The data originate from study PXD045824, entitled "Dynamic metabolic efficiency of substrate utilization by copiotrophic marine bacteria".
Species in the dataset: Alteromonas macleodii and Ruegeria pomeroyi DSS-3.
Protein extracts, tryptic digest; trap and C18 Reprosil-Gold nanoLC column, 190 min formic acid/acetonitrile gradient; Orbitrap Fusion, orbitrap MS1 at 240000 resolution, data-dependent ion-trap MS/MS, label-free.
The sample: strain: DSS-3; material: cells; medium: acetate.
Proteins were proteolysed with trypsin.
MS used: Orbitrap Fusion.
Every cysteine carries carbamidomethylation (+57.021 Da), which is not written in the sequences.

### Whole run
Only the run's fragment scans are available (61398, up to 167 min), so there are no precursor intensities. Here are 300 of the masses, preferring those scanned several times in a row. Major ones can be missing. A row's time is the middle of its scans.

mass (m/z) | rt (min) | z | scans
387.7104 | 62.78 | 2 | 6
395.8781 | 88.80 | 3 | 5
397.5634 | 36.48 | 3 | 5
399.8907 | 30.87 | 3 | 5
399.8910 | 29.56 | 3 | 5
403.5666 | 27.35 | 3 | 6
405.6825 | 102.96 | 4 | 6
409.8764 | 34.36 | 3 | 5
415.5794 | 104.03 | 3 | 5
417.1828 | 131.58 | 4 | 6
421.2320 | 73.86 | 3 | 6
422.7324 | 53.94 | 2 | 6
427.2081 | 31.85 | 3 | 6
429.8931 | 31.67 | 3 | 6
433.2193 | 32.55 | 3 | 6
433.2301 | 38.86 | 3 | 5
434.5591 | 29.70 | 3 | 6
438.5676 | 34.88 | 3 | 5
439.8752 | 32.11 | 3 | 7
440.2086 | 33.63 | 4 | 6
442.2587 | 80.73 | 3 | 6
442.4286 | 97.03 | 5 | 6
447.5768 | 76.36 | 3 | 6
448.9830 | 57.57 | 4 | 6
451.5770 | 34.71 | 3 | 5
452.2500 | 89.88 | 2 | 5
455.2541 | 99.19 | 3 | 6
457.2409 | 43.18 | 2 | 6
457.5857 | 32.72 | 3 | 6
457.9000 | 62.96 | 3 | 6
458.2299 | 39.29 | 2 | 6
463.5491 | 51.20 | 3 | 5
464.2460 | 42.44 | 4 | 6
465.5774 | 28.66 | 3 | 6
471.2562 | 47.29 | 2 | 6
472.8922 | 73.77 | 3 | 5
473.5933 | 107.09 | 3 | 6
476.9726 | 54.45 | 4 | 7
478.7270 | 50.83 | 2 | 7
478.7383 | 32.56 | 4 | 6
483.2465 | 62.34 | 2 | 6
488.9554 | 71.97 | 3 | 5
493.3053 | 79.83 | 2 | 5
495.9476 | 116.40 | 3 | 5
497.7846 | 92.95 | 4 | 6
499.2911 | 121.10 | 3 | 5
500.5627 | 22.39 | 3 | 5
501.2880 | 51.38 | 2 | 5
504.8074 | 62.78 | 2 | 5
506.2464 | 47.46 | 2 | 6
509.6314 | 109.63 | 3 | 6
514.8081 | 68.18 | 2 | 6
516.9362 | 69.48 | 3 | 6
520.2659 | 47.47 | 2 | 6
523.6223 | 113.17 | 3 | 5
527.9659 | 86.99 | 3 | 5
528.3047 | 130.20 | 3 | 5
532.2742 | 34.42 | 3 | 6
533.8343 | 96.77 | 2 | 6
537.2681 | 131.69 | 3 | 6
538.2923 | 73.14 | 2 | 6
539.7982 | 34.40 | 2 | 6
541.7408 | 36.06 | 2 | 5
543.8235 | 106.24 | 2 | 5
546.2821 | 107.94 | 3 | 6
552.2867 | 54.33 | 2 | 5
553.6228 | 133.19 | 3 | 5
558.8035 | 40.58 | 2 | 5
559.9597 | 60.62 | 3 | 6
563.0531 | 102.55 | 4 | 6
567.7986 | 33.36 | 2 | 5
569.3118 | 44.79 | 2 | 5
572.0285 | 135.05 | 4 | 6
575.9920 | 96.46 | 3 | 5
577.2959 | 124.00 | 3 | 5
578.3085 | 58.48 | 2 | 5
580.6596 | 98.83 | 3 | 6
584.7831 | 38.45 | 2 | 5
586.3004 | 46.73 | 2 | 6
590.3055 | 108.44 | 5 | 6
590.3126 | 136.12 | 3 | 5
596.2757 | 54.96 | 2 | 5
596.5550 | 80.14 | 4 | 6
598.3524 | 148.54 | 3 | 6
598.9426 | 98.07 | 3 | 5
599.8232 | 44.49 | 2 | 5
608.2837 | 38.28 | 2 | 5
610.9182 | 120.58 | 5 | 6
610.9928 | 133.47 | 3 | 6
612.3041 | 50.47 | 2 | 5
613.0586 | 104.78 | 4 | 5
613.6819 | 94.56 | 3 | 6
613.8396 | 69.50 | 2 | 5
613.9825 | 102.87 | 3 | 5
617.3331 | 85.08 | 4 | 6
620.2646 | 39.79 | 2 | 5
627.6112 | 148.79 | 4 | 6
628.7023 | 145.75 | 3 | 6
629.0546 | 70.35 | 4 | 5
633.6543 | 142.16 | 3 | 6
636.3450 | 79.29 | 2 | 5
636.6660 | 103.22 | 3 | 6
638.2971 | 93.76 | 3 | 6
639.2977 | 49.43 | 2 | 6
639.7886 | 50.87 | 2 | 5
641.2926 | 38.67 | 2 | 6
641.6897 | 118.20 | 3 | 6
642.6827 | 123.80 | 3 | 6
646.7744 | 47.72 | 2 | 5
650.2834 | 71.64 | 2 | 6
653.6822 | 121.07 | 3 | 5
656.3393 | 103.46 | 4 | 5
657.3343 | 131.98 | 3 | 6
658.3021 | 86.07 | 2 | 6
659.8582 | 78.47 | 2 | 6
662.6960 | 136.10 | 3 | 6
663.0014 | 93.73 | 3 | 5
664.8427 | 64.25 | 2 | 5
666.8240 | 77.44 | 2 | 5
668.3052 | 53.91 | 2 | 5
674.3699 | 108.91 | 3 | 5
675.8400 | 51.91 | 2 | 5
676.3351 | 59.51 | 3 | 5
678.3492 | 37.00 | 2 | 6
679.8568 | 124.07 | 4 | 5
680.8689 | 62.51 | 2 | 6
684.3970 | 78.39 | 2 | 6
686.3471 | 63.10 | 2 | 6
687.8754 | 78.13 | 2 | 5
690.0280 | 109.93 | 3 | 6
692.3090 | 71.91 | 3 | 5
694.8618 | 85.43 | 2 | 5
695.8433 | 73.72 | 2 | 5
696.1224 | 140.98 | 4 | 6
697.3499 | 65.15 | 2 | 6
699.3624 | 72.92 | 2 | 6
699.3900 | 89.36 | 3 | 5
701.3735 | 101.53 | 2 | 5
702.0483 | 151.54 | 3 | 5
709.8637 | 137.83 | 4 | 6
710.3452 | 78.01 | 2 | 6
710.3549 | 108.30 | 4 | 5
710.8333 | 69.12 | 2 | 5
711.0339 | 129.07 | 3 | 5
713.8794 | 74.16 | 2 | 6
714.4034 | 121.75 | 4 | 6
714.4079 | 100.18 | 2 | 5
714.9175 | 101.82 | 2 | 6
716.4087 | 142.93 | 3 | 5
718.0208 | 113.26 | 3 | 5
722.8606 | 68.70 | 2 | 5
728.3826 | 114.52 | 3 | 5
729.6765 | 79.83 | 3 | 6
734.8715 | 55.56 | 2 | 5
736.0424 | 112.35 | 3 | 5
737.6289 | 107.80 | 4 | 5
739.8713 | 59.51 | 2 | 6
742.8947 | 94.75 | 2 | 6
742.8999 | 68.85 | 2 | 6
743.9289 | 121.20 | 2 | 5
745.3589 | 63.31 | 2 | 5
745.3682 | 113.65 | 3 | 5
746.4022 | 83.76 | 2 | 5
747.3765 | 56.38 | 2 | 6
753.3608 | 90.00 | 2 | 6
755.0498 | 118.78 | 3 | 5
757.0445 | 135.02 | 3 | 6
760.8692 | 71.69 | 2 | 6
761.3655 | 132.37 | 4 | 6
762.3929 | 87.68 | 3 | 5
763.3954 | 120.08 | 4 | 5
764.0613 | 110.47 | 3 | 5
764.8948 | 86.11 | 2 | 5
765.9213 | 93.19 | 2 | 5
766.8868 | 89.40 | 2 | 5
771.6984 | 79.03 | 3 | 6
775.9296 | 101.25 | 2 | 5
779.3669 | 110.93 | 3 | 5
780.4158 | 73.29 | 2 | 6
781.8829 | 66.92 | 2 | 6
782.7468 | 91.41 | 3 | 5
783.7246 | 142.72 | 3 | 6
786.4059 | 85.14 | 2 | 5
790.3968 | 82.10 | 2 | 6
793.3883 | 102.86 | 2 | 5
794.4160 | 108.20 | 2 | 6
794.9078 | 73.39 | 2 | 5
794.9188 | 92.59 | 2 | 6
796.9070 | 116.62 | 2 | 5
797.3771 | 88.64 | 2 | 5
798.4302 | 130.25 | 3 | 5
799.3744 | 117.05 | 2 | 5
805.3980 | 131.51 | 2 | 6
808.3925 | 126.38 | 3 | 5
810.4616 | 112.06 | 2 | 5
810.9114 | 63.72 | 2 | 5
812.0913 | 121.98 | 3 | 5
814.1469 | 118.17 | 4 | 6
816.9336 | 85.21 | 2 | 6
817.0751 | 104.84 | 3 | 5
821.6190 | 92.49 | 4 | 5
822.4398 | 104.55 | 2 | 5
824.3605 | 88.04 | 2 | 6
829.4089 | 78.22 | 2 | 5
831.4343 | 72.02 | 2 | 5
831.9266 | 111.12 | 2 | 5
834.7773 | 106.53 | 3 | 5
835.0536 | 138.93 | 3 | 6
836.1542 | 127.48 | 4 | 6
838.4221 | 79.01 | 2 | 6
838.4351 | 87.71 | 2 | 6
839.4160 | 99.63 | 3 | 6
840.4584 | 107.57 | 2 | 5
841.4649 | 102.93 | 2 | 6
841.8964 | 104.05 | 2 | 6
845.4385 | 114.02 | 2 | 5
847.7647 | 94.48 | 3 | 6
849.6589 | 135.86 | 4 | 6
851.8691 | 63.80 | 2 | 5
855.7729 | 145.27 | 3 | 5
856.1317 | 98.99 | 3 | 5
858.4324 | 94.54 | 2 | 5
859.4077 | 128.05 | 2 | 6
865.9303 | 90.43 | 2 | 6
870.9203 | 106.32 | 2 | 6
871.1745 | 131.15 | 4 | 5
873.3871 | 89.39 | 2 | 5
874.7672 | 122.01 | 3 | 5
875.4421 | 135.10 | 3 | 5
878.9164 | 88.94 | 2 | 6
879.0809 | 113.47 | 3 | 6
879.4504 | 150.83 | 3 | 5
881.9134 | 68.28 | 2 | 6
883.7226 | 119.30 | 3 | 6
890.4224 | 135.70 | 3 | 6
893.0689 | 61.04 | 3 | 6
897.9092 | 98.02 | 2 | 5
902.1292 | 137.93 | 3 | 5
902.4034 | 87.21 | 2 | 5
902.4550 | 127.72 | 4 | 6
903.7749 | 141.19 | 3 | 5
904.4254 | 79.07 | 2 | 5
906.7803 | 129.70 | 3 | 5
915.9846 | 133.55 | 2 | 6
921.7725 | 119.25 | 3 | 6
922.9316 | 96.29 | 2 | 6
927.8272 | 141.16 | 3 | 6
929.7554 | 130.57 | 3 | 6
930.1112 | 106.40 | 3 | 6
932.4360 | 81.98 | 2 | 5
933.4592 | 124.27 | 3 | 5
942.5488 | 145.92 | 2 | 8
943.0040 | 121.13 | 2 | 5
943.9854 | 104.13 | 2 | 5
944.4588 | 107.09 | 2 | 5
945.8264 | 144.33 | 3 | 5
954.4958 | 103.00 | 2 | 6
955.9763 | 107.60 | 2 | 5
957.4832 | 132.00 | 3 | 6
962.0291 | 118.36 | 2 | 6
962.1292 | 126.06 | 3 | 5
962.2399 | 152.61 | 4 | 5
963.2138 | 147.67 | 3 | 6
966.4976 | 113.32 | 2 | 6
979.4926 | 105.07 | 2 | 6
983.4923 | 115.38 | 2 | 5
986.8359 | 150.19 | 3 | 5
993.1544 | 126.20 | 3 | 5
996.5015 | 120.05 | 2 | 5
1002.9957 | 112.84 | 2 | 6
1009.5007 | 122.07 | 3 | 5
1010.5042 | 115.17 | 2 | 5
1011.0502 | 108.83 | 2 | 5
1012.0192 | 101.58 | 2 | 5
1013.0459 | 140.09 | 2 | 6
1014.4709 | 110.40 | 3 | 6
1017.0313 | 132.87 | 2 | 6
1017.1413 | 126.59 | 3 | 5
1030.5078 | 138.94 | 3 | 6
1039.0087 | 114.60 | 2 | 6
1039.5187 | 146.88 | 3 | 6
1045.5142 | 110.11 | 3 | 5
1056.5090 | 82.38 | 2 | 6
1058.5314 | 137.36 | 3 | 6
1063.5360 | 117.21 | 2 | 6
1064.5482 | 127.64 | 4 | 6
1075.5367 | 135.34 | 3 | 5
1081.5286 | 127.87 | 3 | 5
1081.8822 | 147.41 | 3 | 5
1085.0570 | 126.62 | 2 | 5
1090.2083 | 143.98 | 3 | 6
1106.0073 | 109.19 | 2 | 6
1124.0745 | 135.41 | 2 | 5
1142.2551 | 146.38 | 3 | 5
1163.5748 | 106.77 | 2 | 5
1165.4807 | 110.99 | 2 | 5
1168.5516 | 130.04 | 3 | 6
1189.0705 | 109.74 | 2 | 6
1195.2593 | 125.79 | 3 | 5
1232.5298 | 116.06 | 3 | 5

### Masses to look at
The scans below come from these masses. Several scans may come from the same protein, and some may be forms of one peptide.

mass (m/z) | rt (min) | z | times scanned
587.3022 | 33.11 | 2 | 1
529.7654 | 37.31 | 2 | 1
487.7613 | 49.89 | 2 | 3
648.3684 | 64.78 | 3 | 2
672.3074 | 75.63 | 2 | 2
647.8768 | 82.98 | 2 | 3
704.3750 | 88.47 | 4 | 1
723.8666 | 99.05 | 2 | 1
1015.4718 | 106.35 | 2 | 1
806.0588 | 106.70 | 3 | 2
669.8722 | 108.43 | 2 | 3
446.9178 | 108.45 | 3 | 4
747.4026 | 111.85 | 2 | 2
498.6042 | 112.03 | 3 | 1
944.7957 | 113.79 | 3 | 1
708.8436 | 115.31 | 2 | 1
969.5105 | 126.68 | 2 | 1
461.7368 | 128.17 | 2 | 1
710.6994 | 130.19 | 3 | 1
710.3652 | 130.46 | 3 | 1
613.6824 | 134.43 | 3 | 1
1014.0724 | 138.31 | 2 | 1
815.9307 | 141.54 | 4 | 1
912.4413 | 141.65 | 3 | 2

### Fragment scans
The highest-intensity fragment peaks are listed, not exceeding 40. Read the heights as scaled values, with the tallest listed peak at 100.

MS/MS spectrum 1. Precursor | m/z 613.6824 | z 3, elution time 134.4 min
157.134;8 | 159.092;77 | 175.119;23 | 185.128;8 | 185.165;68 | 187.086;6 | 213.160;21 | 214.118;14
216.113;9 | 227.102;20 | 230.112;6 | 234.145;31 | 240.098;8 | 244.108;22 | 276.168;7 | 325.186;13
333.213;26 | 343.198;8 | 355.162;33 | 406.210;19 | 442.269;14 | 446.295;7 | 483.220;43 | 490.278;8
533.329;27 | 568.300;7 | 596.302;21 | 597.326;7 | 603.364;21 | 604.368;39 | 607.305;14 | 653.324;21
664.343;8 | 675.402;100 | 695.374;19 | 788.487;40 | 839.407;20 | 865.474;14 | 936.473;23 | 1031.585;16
Hits:
* VLPEQQIGWIAASLVSK, probability 99%
Protein: Bacterial SH3 domain family protein (SPO0725, Q5LVH6)
Matched peaks: int IA-CO 157.134, Imm-W 159.092, int IA 185.128, a2 185.165, b2 213.160, int GW-CO 216.113, int PE 227.102, int AAS 230.112, y2 234.145, int GW 244.108, y3 333.213, int IAAS 343.198, int PEQ 355.162, y4 446.295, int PEQQ 483.220, y5 533.329, int PEQQI 596.302, y6 604.368, int PEQQIG 653.324, y7 675.402, b6 695.374, y8 788.487, b8 865.474, y10 1031.585

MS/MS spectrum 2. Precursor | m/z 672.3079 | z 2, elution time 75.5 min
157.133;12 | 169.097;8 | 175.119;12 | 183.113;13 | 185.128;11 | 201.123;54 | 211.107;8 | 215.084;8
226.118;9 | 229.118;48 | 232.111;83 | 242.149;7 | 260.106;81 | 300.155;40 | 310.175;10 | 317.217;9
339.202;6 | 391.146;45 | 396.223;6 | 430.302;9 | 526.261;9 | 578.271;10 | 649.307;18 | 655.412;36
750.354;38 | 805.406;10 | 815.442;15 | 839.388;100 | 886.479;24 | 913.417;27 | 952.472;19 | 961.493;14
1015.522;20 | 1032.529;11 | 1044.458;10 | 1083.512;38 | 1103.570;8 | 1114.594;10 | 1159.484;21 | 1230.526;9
Hits:
* IADMYTAMNSAR, probability 99%
Protein: Isovaleryl-CoA dehydrogenase, mitochondrial (ivD, Q5LPQ5)
Matched peaks: a2 157.133, y1 175.119, b2 185.128, b3 300.155, y5 578.271, y6 649.307, y7 750.354, y8 913.417, y9 1044.458, y10 1159.484, y11 1230.526
Probable co-eluting peptide: EVVEACPQLGIK, 2+, precursor 671.85. Ions: b2 229.118, y3 317.217, y4 430.302, y6 655.412, y7 815.442, y8 886.479, y9 1015.522, b10 1083.512, y10 1114.594

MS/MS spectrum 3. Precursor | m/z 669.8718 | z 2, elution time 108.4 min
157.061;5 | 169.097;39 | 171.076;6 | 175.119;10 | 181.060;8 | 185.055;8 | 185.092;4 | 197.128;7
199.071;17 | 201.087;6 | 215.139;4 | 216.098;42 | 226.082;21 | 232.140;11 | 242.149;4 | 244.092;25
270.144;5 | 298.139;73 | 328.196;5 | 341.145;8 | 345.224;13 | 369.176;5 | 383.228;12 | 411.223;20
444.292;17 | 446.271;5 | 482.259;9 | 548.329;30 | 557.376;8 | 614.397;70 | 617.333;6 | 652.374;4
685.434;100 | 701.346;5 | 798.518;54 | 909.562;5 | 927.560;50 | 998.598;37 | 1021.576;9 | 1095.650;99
Hits:
* NEPAEIAGLVLGR, probability 99%
Protein: Polysaccharide biosynthesis/export protein (SPO1756, Q5LSL1)
Matched peaks: int PA 169.097, y1 175.119, int AE 201.087, a2 216.098, b2-H2O 226.082, y2 232.140, int IAG 242.149, b2 244.092, int EPA 298.139, y3-NH3 328.196, b3 341.145, y3 345.224, int PAEI 411.223, y4 444.292, int PAEIA 482.259, y11^2 548.329, y5 557.376, y6 614.397, y7 685.434, y8 798.518, y9 927.560, y10 998.598, y11 1095.650

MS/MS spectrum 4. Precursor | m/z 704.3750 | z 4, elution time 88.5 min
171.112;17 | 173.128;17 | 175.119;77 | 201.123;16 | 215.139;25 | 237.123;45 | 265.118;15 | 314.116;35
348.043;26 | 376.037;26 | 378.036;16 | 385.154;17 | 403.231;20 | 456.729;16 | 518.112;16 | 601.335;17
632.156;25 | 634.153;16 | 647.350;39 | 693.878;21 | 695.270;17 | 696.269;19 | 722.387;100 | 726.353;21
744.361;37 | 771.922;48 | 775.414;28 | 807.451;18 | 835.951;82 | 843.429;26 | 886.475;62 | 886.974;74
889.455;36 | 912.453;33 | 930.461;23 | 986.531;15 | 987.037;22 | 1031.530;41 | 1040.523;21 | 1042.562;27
Hits:
* RVAGDGSTVSLTGAVGGQGIYPIERPTR, probability 90%
Protein: Polysaccharide biosynthesis/export protein (SPO1756, Q5LSL1)
Matched peaks: int VA 171.112, int TV-CO 173.128, y1 175.119, int TV 201.123, int LT 215.139, b10-H2O^2 456.729, y10^2 601.335, y12^2 693.878, y13^2 722.387, b8-H2O 726.353, b8 744.361, y14^2 771.922, y16^2 835.951, b9 843.429, y17^2 886.475, y17^2 isotope 886.974, b10-H2O 912.453, b10 930.461, y19^2 986.531, y19^2 isotope 987.037

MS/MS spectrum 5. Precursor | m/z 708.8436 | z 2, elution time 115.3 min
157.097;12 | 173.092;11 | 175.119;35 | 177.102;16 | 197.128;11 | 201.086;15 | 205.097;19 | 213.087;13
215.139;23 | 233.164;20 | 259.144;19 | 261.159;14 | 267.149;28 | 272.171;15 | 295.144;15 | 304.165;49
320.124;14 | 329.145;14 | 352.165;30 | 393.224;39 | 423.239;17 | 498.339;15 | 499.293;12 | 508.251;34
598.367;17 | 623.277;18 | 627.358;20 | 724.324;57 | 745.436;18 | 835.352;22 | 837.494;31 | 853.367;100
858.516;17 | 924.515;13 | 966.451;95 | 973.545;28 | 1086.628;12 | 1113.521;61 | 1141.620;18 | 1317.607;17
Hits:
* VGFFLETDDFAR, probability 99%
Protein: Glyoxalase family protein (SPO2570, Q5LQC2)
Matched peaks: b2 157.097, y1 175.119, int GF-CO 177.102, int GF 205.097, int FL-CO 233.164, int FL 261.159, int FF-CO 267.149, int FF 295.144, b3 304.165, int GFF 352.165, y3 393.224, y4 508.251, y5 623.277, y6 724.324, y7-H2O 835.352, y7 853.367, y8 966.451, y9 1113.521, y11 1317.607

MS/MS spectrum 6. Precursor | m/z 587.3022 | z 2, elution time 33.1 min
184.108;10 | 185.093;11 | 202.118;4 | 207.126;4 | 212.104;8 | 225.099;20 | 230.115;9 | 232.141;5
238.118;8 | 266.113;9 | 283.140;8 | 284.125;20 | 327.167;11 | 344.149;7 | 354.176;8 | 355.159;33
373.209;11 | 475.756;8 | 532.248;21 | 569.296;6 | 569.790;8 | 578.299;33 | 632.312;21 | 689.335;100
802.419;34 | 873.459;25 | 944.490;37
Hits:
* QTAAIGNQTGGR, probability 99%
Protein: Glyoxalase family protein (SPO2570, Q5LQC2)
Matched peaks: a2 202.118, b2-H2O 212.104, b2 230.115, y2 232.141, b3-H2O 283.140, b3-NH3 284.125, b4-H2O 354.176, b4-NH3 355.159, precursor-H2O^2 578.299, y6 632.312, y7 689.335, y8 802.419, y9 873.459, y10 944.490

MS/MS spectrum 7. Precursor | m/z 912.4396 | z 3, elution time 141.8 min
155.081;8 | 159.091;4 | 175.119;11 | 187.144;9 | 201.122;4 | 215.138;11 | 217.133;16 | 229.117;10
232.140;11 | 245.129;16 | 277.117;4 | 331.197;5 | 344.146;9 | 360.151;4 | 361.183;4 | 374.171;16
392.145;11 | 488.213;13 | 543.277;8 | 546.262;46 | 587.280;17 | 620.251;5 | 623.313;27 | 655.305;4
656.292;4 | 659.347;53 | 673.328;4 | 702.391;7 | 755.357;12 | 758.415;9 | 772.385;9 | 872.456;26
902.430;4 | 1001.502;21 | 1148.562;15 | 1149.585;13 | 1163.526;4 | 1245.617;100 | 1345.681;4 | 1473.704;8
Hits:
* GSNTAELVFEDVEVPFENVLGQEGR, probability 99%
Protein: Isovaleryl-CoA dehydrogenase, mitochondrial (ivD, Q5LPQ5)
Matched peaks: y1 175.119, int VE-CO 201.122, int PF-CO 217.133, int VE 229.117, y2 232.140, int PF 245.129, int FE 277.117, int EDV 344.146, b4 360.151, y3 361.183, int PFE 374.171, int FED 392.145, int PFEN 488.213, y5 546.262, int PFENV 587.280, y11^2 623.313, b7-H2O 655.305, b7-NH3 656.292, y6 659.347, b8-NH3 755.357, y7 758.415, b8 772.385, y8 872.456, b9-NH3 902.430, y9 1001.502, y10 1148.562, b11 1163.526, y11 1245.617

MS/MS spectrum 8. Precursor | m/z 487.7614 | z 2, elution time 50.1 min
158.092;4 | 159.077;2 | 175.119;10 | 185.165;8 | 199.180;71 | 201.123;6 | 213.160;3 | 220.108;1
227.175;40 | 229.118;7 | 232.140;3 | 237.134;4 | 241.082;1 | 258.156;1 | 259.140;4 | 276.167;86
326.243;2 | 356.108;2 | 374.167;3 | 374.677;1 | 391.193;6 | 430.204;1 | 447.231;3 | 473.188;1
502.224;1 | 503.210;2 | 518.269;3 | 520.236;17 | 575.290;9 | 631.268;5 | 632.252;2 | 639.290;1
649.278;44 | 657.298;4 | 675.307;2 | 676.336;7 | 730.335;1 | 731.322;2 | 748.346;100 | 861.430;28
Hits:
* ILVEEDTR, probability 99%
Protein: Polysaccharide biosynthesis/export protein (SPO1756, Q5LSL1)
Matched peaks: y1-NH3 158.092, y1 175.119, int LV-CO 185.165, a2 199.180, int VE-CO 201.123, int LV 213.160, b2 227.175, int VE 229.118, y2-H2O 258.156, y2-NH3 259.140, y2 276.167, b3 326.243, y3-NH3 374.167, y6^2 374.677, y3 391.193, int VEED 473.188, y4-H2O 502.224, y4-NH3 503.210, y4 520.236, y5-H2O 631.268, y5-NH3 632.252, y5 649.278, y6-H2O 730.335, y6-NH3 731.322, y6 748.346, y7 861.430
Probable co-eluting peptide: VHTSYSITGANTGR, 3+, precursor 488.58. Ions: y2 232.140, b2 237.134, y4 447.231, y5 518.269, y6 575.290, b6 675.307, y7 676.336

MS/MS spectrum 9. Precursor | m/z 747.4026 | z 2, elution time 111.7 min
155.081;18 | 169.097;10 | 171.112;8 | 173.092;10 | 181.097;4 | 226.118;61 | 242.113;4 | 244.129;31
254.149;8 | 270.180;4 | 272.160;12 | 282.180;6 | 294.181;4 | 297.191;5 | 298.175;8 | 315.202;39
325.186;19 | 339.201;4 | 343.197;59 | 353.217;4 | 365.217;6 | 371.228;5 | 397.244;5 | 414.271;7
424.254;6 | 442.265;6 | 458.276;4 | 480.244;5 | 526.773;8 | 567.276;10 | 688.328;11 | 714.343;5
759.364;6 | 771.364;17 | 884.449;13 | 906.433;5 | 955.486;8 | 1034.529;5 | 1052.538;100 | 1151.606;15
Hits:
* ATAVVPALGFSDAFK, probability 99%
Protein: Polysaccharide biosynthesis/export protein (SPO1756, Q5LSL1)
Matched peaks: b2-H2O 155.081, int PA 169.097, int AV 171.112, b2 173.092, b3-H2O 226.118, b3 244.129, int TAV-H2O 254.149, int AVV 270.180, int TAV 272.160, int PAL 282.180, y2 294.181, a4 315.202, b4-H2O 325.186, int PALG 339.201, b4 343.197, y3 365.217, int TAVV 371.228, a5 414.271, b5-H2O 424.254, b5 442.265, y4 480.244, y10^2 526.773, y5 567.276, y6 714.343, y7 771.364, y8 884.449, y9 955.486, y10-H2O 1034.529, y10 1052.538, y11 1151.606

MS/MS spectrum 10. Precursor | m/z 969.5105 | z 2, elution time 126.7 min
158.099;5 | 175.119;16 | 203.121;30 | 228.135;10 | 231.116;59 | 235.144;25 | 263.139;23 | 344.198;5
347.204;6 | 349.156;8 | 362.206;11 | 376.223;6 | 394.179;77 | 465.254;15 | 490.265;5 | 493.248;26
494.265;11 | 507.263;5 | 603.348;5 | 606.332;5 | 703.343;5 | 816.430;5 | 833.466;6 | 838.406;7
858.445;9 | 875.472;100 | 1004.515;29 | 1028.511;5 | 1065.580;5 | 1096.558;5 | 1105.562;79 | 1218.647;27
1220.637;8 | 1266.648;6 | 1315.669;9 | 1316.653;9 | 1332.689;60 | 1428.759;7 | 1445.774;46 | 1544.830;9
Hits:
* MVYVLNLTEPNGLFTAR, probability 99%
Protein: Polysaccharide biosynthesis/export protein (SPO1756, Q5LSL1)
Matched peaks: y1 175.119, a2 203.121, int LN 228.135, b2 231.116, int VY-CO 235.144, int VY 263.139, y3 347.204, int VYV 362.206, int YVL 376.223, b3 394.179, a4 465.254, int YVLN 490.265, b4 493.248, b5 606.332, b6-NH3 703.343, b7-NH3 816.430, y8-NH3 858.445, y8 875.472, y9 1004.515, y10 1105.562, y11 1218.647, y12-NH3 1315.669, y12 1332.689, y13 1445.774, y14 1544.830

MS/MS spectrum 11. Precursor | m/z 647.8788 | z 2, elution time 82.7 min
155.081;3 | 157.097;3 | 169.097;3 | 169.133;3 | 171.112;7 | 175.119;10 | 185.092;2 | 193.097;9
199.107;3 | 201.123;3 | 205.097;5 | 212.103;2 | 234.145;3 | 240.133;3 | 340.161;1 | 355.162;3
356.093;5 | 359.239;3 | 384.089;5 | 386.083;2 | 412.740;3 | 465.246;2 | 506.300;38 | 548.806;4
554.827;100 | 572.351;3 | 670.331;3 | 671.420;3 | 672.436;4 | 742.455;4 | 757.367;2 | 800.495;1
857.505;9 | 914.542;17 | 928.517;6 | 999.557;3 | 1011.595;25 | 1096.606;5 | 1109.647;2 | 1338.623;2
Hits:
* VSPPGGGASLILAR, probability 99%
Protein: Glyoxalase family protein (SPO2570, Q5LQC2)
Matched peaks: int PG 155.081, int SP-CO 157.097, b2-H2O 169.097, y1 175.119, int SP 185.092, int SL 201.123, int PGG 212.103, int PGGGA 340.161, y3 359.239, y11^2 506.300, y12^2 554.827, y6 672.436, y8 800.495, y10 914.542, y11 1011.595

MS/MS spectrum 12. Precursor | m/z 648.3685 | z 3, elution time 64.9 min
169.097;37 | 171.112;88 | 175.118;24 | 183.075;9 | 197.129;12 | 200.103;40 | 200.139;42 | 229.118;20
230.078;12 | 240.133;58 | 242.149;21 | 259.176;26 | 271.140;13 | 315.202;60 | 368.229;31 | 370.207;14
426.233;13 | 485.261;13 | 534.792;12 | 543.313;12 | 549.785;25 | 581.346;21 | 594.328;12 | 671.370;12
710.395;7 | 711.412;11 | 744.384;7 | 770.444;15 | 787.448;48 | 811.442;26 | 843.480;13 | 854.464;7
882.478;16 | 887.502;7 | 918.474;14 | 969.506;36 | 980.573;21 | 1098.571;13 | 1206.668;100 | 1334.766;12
Hits:
* VAAQPAAKPEPLVQVEPAK, probability 99%
Protein: Bacterial SH3 domain family protein (SPO0725, Q5LVH6)
Matched peaks: int PA 169.097, b2 171.112, int AQ 200.103, y2-H2O 200.139, int VE 229.118, int PAA 240.133, b3 242.149, int AAQ 271.140, y3 315.202, int PAAK 368.229, b4 370.207, y4-H2O 426.233, y5 543.313, y6 671.370, y7 770.444, y15^2 787.448, y9 980.573, y11 1206.668, y12 1334.766

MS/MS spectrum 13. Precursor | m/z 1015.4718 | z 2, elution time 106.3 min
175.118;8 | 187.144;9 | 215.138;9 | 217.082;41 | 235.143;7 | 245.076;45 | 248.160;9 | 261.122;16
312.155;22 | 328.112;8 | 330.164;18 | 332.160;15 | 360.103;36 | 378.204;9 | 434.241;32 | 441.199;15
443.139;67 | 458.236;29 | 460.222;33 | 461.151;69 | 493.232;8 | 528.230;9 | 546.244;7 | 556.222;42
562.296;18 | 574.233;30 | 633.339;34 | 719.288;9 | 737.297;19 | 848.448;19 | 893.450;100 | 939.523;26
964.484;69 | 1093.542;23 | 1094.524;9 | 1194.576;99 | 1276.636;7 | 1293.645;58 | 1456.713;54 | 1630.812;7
Hits:
* DEDTLYVTEAPYAQWTK, probability 99%
Protein: Polysaccharide biosynthesis/export protein (SPO1756, Q5LSL1)
Matched peaks: int TL-CO 187.144, int TL 215.138, a2 217.082, b2 245.076, y2 248.160, int PY 261.122, int DTL-H2O 312.155, int DTL 330.164, int APY 332.160, b3 360.103, int TLY 378.204, y3 434.241, b4-H2O 443.139, int PYAQ 460.222, b4 461.151, int DTLY 493.232, b5-H2O 556.222, y4 562.296, b5 574.233, y5 633.339, b6-H2O 719.288, b6 737.297, y7 893.450, y8 964.484, y10 1194.576, y11 1293.645, y12 1456.713

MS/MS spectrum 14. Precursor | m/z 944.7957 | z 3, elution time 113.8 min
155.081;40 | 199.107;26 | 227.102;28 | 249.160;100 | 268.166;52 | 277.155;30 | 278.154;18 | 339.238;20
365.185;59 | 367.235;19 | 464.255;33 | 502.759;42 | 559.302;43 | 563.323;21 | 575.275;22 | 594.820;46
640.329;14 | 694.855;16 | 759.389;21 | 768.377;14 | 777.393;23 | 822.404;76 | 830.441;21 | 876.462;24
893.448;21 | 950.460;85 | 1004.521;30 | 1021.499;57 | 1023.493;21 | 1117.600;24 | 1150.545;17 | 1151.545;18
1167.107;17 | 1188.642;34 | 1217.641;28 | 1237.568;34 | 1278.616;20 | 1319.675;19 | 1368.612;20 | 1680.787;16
Hits:
* YLPGLVSGEHVGALAMSEAGAGSDVVSMK, probability 90%
Protein: Isovaleryl-CoA dehydrogenase, mitochondrial (ivD, Q5LPQ5)
Matched peaks: int PG 155.081, a2 249.160, int LPG 268.166, b2 277.155, y2 278.154, y3 365.185, int PGLV 367.235, y4 464.255, y5 563.323, y8 822.404, y9 893.448, y10 950.460, y11 1021.499, y21^2 1023.493, y12 1150.545, y12 isotope 1151.545, y13 1237.568, y27^2 1278.616, y14 1368.612, y18 1680.787

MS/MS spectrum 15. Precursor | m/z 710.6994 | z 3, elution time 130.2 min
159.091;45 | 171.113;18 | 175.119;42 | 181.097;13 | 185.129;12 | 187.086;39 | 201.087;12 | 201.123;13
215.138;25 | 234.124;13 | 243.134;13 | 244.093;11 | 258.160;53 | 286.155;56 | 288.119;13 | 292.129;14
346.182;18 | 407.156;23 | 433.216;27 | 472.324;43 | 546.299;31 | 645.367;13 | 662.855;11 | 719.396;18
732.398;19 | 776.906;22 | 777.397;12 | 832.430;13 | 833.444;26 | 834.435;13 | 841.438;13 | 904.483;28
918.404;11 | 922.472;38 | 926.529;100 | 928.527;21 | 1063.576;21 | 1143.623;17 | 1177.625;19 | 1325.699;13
Hits:
* VWYQDLFNHPELDIALR isolated at M+1, probability 99%
Protein: Polysaccharide biosynthesis/export protein (SPO1756, Q5LSL1)
Matched peaks: Imm-W 159.091, y1 175.119, int IA 185.129, int EL-CO 215.138, int EL 243.134, int QD 244.093, a2 258.160, b2 286.155, int YQ 292.129, int YQD 407.156, y4 472.324, y11^2 662.855, y12^2 719.396, y13^2 776.906, y14-NH3^2 832.430, y15^2 922.472, y8 926.529, y9 1063.576, y10 1177.625

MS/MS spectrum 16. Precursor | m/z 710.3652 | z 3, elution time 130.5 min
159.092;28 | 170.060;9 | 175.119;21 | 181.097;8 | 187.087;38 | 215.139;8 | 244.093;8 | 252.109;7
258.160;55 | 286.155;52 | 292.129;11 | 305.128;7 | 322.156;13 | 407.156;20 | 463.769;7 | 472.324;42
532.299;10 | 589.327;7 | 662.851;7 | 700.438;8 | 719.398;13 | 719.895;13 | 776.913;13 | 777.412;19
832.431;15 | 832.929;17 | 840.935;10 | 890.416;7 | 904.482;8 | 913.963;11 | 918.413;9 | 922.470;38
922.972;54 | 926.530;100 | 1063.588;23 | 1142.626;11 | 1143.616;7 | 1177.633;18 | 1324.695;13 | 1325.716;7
Hits:
* VWYQDLFNHPELDIALR, probability 99%
Protein: Polysaccharide biosynthesis/export protein (SPO1756, Q5LSL1)
Matched peaks: Imm-W 159.092, y1 175.119, int QD 244.093, int NH 252.109, a2 258.160, b2 286.155, int YQ 292.129, int YQD 407.156, y8^2 463.769, y4 472.324, y9^2 532.299, y11^2 662.851, y6 700.438, y12^2 719.398, y12^2 isotope 719.895, y13^2 776.913, y13^2 isotope 777.412, y14-NH3^2 832.431, y14-NH3^2 isotope 832.929, y14^2 840.935, y15-NH3^2 913.963, y15^2 922.470, y15^2 isotope 922.972, y8 926.530, y9 1063.588, y10 1177.633, y11 1324.695

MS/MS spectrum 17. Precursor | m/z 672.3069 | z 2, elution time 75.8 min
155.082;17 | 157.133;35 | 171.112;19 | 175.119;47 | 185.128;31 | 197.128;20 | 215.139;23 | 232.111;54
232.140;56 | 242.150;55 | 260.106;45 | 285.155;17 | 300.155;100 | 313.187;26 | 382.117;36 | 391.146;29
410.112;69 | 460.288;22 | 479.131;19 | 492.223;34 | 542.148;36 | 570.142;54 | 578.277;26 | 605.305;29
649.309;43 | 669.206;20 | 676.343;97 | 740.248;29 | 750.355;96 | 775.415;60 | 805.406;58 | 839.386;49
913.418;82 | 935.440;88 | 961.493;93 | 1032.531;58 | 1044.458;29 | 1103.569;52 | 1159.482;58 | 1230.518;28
Same precursor as scan 2 and at about the same time. Shared peaks include that scan's b3, y1, y6, y7, y8, y9, y10 and y11.
Hits:
* IADMYTAMNSAR, probability 99%
Protein: Isovaleryl-CoA dehydrogenase, mitochondrial (ivD, Q5LPQ5)
Matched peaks: a2 157.133, y1 175.119, b2 185.128, b3 300.155, y6 649.309, y7 750.355, y8 913.418, y9 1044.458, y10 1159.482, y11 1230.518
Probable co-eluting peptide: AAVAAGVTEDLTAR, 2+, precursor 672.86. Ions: b3 242.150, b4 313.187, y4 460.288, y7 805.406, y9 961.493, y10 1032.531, y11 1103.569

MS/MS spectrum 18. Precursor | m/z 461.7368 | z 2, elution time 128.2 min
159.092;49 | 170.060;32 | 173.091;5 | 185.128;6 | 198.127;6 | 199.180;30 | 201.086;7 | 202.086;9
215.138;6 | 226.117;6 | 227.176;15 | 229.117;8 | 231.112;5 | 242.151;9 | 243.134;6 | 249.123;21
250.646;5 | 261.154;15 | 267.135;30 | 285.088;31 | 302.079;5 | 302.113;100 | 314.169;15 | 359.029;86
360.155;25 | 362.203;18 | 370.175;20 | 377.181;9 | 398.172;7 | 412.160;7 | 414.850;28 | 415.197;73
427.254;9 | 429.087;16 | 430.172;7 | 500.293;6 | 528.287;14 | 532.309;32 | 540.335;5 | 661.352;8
Hits:
* WDLIQFT, probability 95%
Protein: Glyoxalase family protein (SPO2570, Q5LQC2)
Matched peaks: Imm-W 159.092, y2-H2O 249.123, y2 267.135, b2 302.113, y3-H2O 377.181, b3 415.197, b4 528.287

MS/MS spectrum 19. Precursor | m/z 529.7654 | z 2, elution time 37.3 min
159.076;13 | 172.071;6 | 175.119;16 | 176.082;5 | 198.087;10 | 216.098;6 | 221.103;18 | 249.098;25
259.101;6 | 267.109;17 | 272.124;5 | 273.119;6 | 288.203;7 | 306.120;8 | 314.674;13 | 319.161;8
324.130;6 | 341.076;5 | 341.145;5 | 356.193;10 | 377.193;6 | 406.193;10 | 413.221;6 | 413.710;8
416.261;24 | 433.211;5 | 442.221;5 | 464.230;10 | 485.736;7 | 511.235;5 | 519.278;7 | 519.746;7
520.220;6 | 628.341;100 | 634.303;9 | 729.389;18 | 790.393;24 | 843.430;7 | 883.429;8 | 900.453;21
Hits:
* ASGNTPDQLR, probability 99%
Protein: Polysaccharide biosynthesis/export protein (SPO1756, Q5LSL1)
Matched peaks: b2 159.076, int GN 172.071, y1 175.119, b3-H2O 198.087, b3 216.098, int SGN 259.101, int GNT 273.119, y2 288.203, y5^2 314.674, int PDQ 341.145, y6-H2O^2 356.193, y7-NH3^2 413.710, y3 416.261, y8-NH3^2 442.221, y9-NH3^2 485.736, y5 628.341, y6 729.389, y7 843.430, y8-NH3 883.429, y8 900.453
Probable co-eluting peptide: EHGVDLSGDK, 2+, precursor 528.75. Ions: b2 267.109, y3 319.161, b3 324.130, y4 406.193, y5 519.278, y6 634.303, y8 790.393

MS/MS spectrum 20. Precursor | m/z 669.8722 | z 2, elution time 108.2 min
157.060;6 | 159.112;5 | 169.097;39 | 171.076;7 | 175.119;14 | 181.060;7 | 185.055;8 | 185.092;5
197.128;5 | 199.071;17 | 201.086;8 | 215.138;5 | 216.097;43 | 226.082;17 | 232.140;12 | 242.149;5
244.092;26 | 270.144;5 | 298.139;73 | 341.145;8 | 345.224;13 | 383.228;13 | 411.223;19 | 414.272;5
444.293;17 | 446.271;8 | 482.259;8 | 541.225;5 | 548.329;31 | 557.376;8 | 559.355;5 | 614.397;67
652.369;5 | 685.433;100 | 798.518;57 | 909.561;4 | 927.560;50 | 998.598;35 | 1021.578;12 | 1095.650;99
The same precursor as scan 3 and at about the same time. Shared peaks include scan 3's y5, y6, y7, y8, y9, y10, y11 and y11^2.
Hits:
* NEPAEIAGLVLGR, probability 99%
Protein: Polysaccharide biosynthesis/export protein (SPO1756, Q5LSL1)
Matched peaks: int PA 169.097, y1 175.119, int AE 201.086, a2 216.097, b2-H2O 226.082, y2 232.140, int IAG 242.149, b2 244.092, int EPA 298.139, b3 341.145, y3 345.224, int PAEI 411.223, y4 444.293, int PAEIA 482.259, b5 541.225, y11^2 548.329, y5 557.376, y6 614.397, y7 685.433, y8 798.518, y9 927.560, y10 998.598, y11 1095.650

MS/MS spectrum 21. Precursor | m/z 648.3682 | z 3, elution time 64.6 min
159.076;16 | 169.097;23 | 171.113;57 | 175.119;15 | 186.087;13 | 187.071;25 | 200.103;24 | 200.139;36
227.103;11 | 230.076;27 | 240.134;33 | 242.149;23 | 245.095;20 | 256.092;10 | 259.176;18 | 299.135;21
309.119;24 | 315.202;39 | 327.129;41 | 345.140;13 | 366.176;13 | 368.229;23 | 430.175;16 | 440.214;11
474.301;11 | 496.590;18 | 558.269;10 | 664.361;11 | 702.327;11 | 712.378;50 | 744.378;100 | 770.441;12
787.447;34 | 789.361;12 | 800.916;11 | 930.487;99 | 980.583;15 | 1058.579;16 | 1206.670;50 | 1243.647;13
Same precursor as scan 12 and at about the same time. The peaks in common include that scan's b2, b3, y3, y7, y9, y11 and y15^2.
Hits:
* VAAQPAAKPEPLVQVEPAK, probability 90%
Protein: Bacterial SH3 domain family protein (SPO0725, Q5LVH6)
Matched peaks: b2 171.113, y2-H2O 200.139, int PAA 240.134, b3 242.149, y3 315.202, int PAAK 368.229, int PEPLVQ 664.361, y7 770.441, y15^2 787.447, y9 980.583, y11 1206.670
Probable co-eluting peptide: ADGTIPM(ox)NAKPTEEISVR, 3+, precursor 648.99. Ions: y1 175.119, b2 187.071, b4 345.140, y4 474.301, y8 930.487, y9 1058.579

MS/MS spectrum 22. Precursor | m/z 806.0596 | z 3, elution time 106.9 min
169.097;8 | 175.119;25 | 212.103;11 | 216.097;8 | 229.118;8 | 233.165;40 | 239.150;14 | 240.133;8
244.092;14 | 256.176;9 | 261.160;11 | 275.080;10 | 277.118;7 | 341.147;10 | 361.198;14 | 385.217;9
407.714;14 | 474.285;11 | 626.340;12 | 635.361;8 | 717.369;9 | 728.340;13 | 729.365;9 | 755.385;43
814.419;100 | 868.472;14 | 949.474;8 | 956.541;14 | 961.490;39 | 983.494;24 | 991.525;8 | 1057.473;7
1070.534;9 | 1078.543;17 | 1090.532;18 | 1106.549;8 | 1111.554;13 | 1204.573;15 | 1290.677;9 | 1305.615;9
Hits:
* VRPMAAEIDQTNEFPNELWR, probability 99%
Protein: Isovaleryl-CoA dehydrogenase, mitochondrial (ivD, Q5LPQ5)
Matched peaks: y1 175.119, int PN 212.103, int TN 216.097, int ID 229.118, b2-NH3 239.150, int DQ 244.092, b2 256.176, int EF 277.118, int PNE 341.147, y2 361.198, y6^2 407.714, y3 474.285, b6 626.340, y5 717.369, b13^2 728.340, b7 755.385, y6 814.419, b8 868.472, y7 961.490, b9 983.494, y8 1090.532, b10 1111.554, y9 1204.573, y10 1305.615
Probable co-eluting peptide: IFGSIDEVQHALDAGEVHLHTK, 3+, precursor 806.08. Ions: b2 261.160, y3 385.217, y5 635.361, y9 991.525, y10 1106.549, y12 1290.677

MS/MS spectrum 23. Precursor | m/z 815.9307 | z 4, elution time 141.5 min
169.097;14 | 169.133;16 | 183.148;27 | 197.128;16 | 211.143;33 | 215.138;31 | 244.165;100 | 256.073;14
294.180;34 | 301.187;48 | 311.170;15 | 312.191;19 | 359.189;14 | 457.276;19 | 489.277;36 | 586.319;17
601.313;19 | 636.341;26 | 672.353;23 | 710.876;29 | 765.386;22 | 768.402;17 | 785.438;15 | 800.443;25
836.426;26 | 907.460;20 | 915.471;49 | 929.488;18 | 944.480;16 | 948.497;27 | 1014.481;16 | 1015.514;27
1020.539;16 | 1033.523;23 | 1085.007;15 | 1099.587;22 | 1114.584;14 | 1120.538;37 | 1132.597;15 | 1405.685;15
Hits: no peptide assigned
Seems to contain ions of: SGRPEQLFPLFAGLETLEGVGPK, 3+, precursor 814.78. Ions: y2 244.165, y3 301.187, y5 457.276, y6 586.319, b7 768.402, b8 915.471, y9 929.488

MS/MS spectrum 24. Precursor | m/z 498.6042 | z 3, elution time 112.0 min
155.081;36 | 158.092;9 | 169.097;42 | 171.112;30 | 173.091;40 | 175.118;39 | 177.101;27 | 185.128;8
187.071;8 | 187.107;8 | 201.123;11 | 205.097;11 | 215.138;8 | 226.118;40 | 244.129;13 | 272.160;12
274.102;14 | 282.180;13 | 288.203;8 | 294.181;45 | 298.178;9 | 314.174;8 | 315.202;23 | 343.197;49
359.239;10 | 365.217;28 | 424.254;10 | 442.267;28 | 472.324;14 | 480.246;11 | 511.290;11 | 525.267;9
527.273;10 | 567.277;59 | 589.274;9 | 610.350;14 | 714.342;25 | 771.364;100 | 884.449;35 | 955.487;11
Same neutral mass as scan 9, at another charge and at about the same time. Shared peaks include scan 9's y2, y3, y4, y5, y6, y7, y8 and y9.
Hits:
* ATAVVPALGFSDAFK, probability 99%
Protein: Polysaccharide biosynthesis/export protein (SPO1756, Q5LSL1)
Matched peaks: b2-H2O 155.081, int PA 169.097, int AV 171.112, b2 173.091, int GF-CO 177.101, int AL 185.128, int DA 187.071, int GF 205.097, b3-H2O 226.118, b3 244.129, int TAV 272.160, int SDA 274.102, int PAL 282.180, y2 294.181, a4 315.202, b4 343.197, y3 365.217, b5-H2O 424.254, b5 442.267, y4 480.246, y5 567.277, b7 610.350, y6 714.342, y7 771.364, y8 884.449, y9 955.487

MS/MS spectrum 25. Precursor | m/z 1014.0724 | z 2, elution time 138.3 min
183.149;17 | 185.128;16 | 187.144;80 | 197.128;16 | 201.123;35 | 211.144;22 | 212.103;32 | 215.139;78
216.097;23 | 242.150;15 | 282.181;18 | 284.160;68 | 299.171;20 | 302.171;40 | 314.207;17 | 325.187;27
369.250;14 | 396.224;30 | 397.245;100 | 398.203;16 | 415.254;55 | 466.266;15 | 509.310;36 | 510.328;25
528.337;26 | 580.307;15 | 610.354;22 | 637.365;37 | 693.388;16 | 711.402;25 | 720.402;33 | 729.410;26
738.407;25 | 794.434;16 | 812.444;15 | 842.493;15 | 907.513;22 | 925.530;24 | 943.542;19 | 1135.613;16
Hits:
* TISLISGGLTPLANLQTIAGS, probability 90%
Protein: Polysaccharide biosynthesis/export protein (SPO1756, Q5LSL1)
Matched peaks: int PL-CO 183.149, int LA 185.128, a2 187.144, b2-H2O 197.128, int IS 201.123, int PL 211.144, b2 215.139, y3-H2O 216.097, int LQ 242.150, int PLA 282.181, b3-H2O 284.160, int LAN 299.171, b3 302.171, int ISL 314.207, int PLAN 396.224, b4-H2O 397.245, b4 415.254, int PLANL 509.310, b5-H2O 510.328, b5 528.337, int PLANLQ 637.365, b8-H2O 711.402, b8 729.410, b9 842.493, b10-H2O 925.530, b10 943.542

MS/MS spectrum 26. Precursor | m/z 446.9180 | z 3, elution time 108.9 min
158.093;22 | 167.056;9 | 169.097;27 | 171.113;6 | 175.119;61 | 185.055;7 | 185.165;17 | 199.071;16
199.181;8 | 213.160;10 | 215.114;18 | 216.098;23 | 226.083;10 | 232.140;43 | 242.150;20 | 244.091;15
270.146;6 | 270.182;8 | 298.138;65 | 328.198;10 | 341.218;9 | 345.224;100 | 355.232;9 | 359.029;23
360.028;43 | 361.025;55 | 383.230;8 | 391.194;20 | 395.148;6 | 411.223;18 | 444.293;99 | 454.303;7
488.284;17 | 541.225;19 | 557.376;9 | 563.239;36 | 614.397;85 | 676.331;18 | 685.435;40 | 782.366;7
The same neutral mass as scan 20, at another charge. Recurring here: that scan's b5, y1, y2, y3, y4, y5, y6 and y7.
Hits:
* NEPAEIAGLVLGR, probability 99%
Protein: Polysaccharide biosynthesis/export protein (SPO1756, Q5LSL1)
Matched peaks: y1-NH3 158.093, int PA 169.097, int GL 171.113, y1 175.119, int LV-CO 185.165, int LV 213.160, y2-NH3 215.114, a2 216.098, b2-H2O 226.083, y2 232.140, int IAG 242.150, b2 244.091, int GLV 270.182, int EPA 298.138, y3-NH3 328.198, int AGLV 341.218, y3 345.224, int IAGL 355.232, int PAEI 411.223, y4 444.293, b5 541.225, y5 557.376, y6 614.397, y7 685.435, b8 782.366

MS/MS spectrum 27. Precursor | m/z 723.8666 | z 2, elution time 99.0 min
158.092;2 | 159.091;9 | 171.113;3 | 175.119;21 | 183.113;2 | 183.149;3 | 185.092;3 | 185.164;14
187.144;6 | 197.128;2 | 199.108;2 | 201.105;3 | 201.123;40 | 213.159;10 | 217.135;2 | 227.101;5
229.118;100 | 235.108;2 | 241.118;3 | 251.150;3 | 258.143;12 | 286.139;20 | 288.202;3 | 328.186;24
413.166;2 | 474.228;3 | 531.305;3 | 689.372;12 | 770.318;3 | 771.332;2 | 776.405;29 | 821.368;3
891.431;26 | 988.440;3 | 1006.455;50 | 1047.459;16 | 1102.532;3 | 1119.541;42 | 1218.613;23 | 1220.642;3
Hits:
* VEVLDDSGTGWLR, probability 99%
Protein: Bacterial SH3 domain family protein (SPO0725, Q5LVH6)
Matched peaks: y1-NH3 158.092, Imm-W 159.091, y1 175.119, int VL-CO 185.164, a2 201.123, int VL 213.159, b2 229.118, y2 288.202, b3 328.186, y4 531.305, y6 689.372, y7 776.405, y8 891.431, y9-H2O 988.440, y9 1006.455, y10 1119.541, y11 1218.613

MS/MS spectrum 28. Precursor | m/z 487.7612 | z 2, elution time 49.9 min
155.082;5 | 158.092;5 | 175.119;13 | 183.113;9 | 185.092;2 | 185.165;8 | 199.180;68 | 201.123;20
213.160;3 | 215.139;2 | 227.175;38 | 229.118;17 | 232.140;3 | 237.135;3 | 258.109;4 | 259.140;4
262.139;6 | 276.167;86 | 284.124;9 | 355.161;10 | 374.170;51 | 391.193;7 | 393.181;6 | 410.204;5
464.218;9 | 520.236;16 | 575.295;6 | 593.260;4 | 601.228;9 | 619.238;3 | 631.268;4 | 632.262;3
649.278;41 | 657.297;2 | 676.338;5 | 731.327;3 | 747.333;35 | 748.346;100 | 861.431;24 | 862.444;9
Same precursor as scan 8 and at about the same time. The peaks in common include scan 8's b2, y1, y2, y3, y4, y5, y6 and y7.
Hits:
* ILVEEDTR, probability 99%
Protein: Polysaccharide biosynthesis/export protein (SPO1756, Q5LSL1)
Matched peaks: y1-NH3 158.092, y1 175.119, int LV-CO 185.165, a2 199.180, int LV 213.160, b2 227.175, y2-NH3 259.140, y2 276.167, y3-NH3 374.170, y3 391.193, y4 520.236, y5-H2O 631.268, y5 649.278, y6-NH3 731.327, y6 748.346, y7 861.431
Probable co-eluting peptide: IDPGEAMDK, 2+, precursor 488.23. Ions: b2 229.118, y2 262.139, y3 393.181, y4 464.218, y5 593.260, y7 747.333

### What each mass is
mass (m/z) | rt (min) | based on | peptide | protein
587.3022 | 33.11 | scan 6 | QTAAIGNQTGGR | Glyoxalase family protein (Q5LQC2)
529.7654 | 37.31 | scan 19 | ASGNTPDQLR | Polysaccharide biosynthesis/export protein (Q5LSL1)
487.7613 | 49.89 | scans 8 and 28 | ILVEEDTR | Polysaccharide biosynthesis/export protein (Q5LSL1)
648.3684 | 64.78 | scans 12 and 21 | VAAQPAAKPEPLVQVEPAK | Bacterial SH3 domain family protein (Q5LVH6)
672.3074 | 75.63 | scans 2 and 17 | IADMYTAMNSAR | ivD
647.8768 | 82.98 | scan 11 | VSPPGGGASLILAR | Glyoxalase family protein (Q5LQC2)
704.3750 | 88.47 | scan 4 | RVAGDGSTVSLTGAVGGQGIYPIERPTR | Polysaccharide biosynthesis/export protein (Q5LSL1)
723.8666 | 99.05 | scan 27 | VEVLDDSGTGWLR | Bacterial SH3 domain family protein (Q5LVH6)
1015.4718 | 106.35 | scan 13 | DEDTLYVTEAPYAQWTK | Polysaccharide biosynthesis/export protein (Q5LSL1)
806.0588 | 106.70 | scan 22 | VRPMAAEIDQTNEFPNELWR | ivD
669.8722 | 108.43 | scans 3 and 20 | NEPAEIAGLVLGR | Polysaccharide biosynthesis/export protein (Q5LSL1)
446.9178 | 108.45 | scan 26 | NEPAEIAGLVLGR | Polysaccharide biosynthesis/export protein (Q5LSL1)
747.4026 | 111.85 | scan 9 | ATAVVPALGFSDAFK | Polysaccharide biosynthesis/export protein (Q5LSL1)
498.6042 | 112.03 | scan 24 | ATAVVPALGFSDAFK | Polysaccharide biosynthesis/export protein (Q5LSL1)
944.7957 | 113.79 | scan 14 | YLPGLVSGEHVGALAMSEAGAGSDVVSMK | ivD
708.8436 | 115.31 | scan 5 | VGFFLETDDFAR | Glyoxalase family protein (Q5LQC2)
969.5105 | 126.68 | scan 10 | MVYVLNLTEPNGLFTAR | Polysaccharide biosynthesis/export protein (Q5LSL1)
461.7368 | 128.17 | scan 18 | WDLIQFT | Glyoxalase family protein (Q5LQC2)
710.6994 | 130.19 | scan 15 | VWYQDLFNHPELDIALR isolated at M+1 | Polysaccharide biosynthesis/export protein (Q5LSL1)
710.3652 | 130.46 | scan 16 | VWYQDLFNHPELDIALR | Polysaccharide biosynthesis/export protein (Q5LSL1)
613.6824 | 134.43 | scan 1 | VLPEQQIGWIAASLVSK | Bacterial SH3 domain family protein (Q5LVH6)
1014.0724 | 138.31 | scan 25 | TISLISGGLTPLANLQTIAGS | Polysaccharide biosynthesis/export protein (Q5LSL1)
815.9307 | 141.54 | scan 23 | not assigned | -
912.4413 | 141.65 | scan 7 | GSNTAELVFEDVEVPFENVLGQEGR | ivD

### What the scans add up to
- Scans 1, 12, 21 and 27: 3 peptides of Bacterial SH3 domain family protein (SPO0725, Q5LVH6). These scans cover residues 37-55, 177-189 and 192-208 of its 211 residues.
- Scans 2, 7, 14, 17 and 22: 4 peptides of Isovaleryl-CoA dehydrogenase, mitochondrial (ivD, Q5LPQ5). These scans cover residues 29-48, 115-143, 211-235 and 290-301 of its 387 residues.
- Scans 3, 4, 8, 9, 10, 13, 15, 16, 19, 20, 24, 25, 26 and 28: 9 peptides of Polysaccharide biosynthesis/export protein (SPO1756, Q5LSL1). These scans cover residues 59-73, 133-142, 162-189, 221-237, 242-249, 297-309, 318-334 and 340-377 of its 377 residues.
- Scans 5, 6, 11 and 18: 4 peptides of Glyoxalase family protein (SPO2570, Q5LQC2). These scans cover residues 43-56, 62-85 and 120-126 of its 126 residues.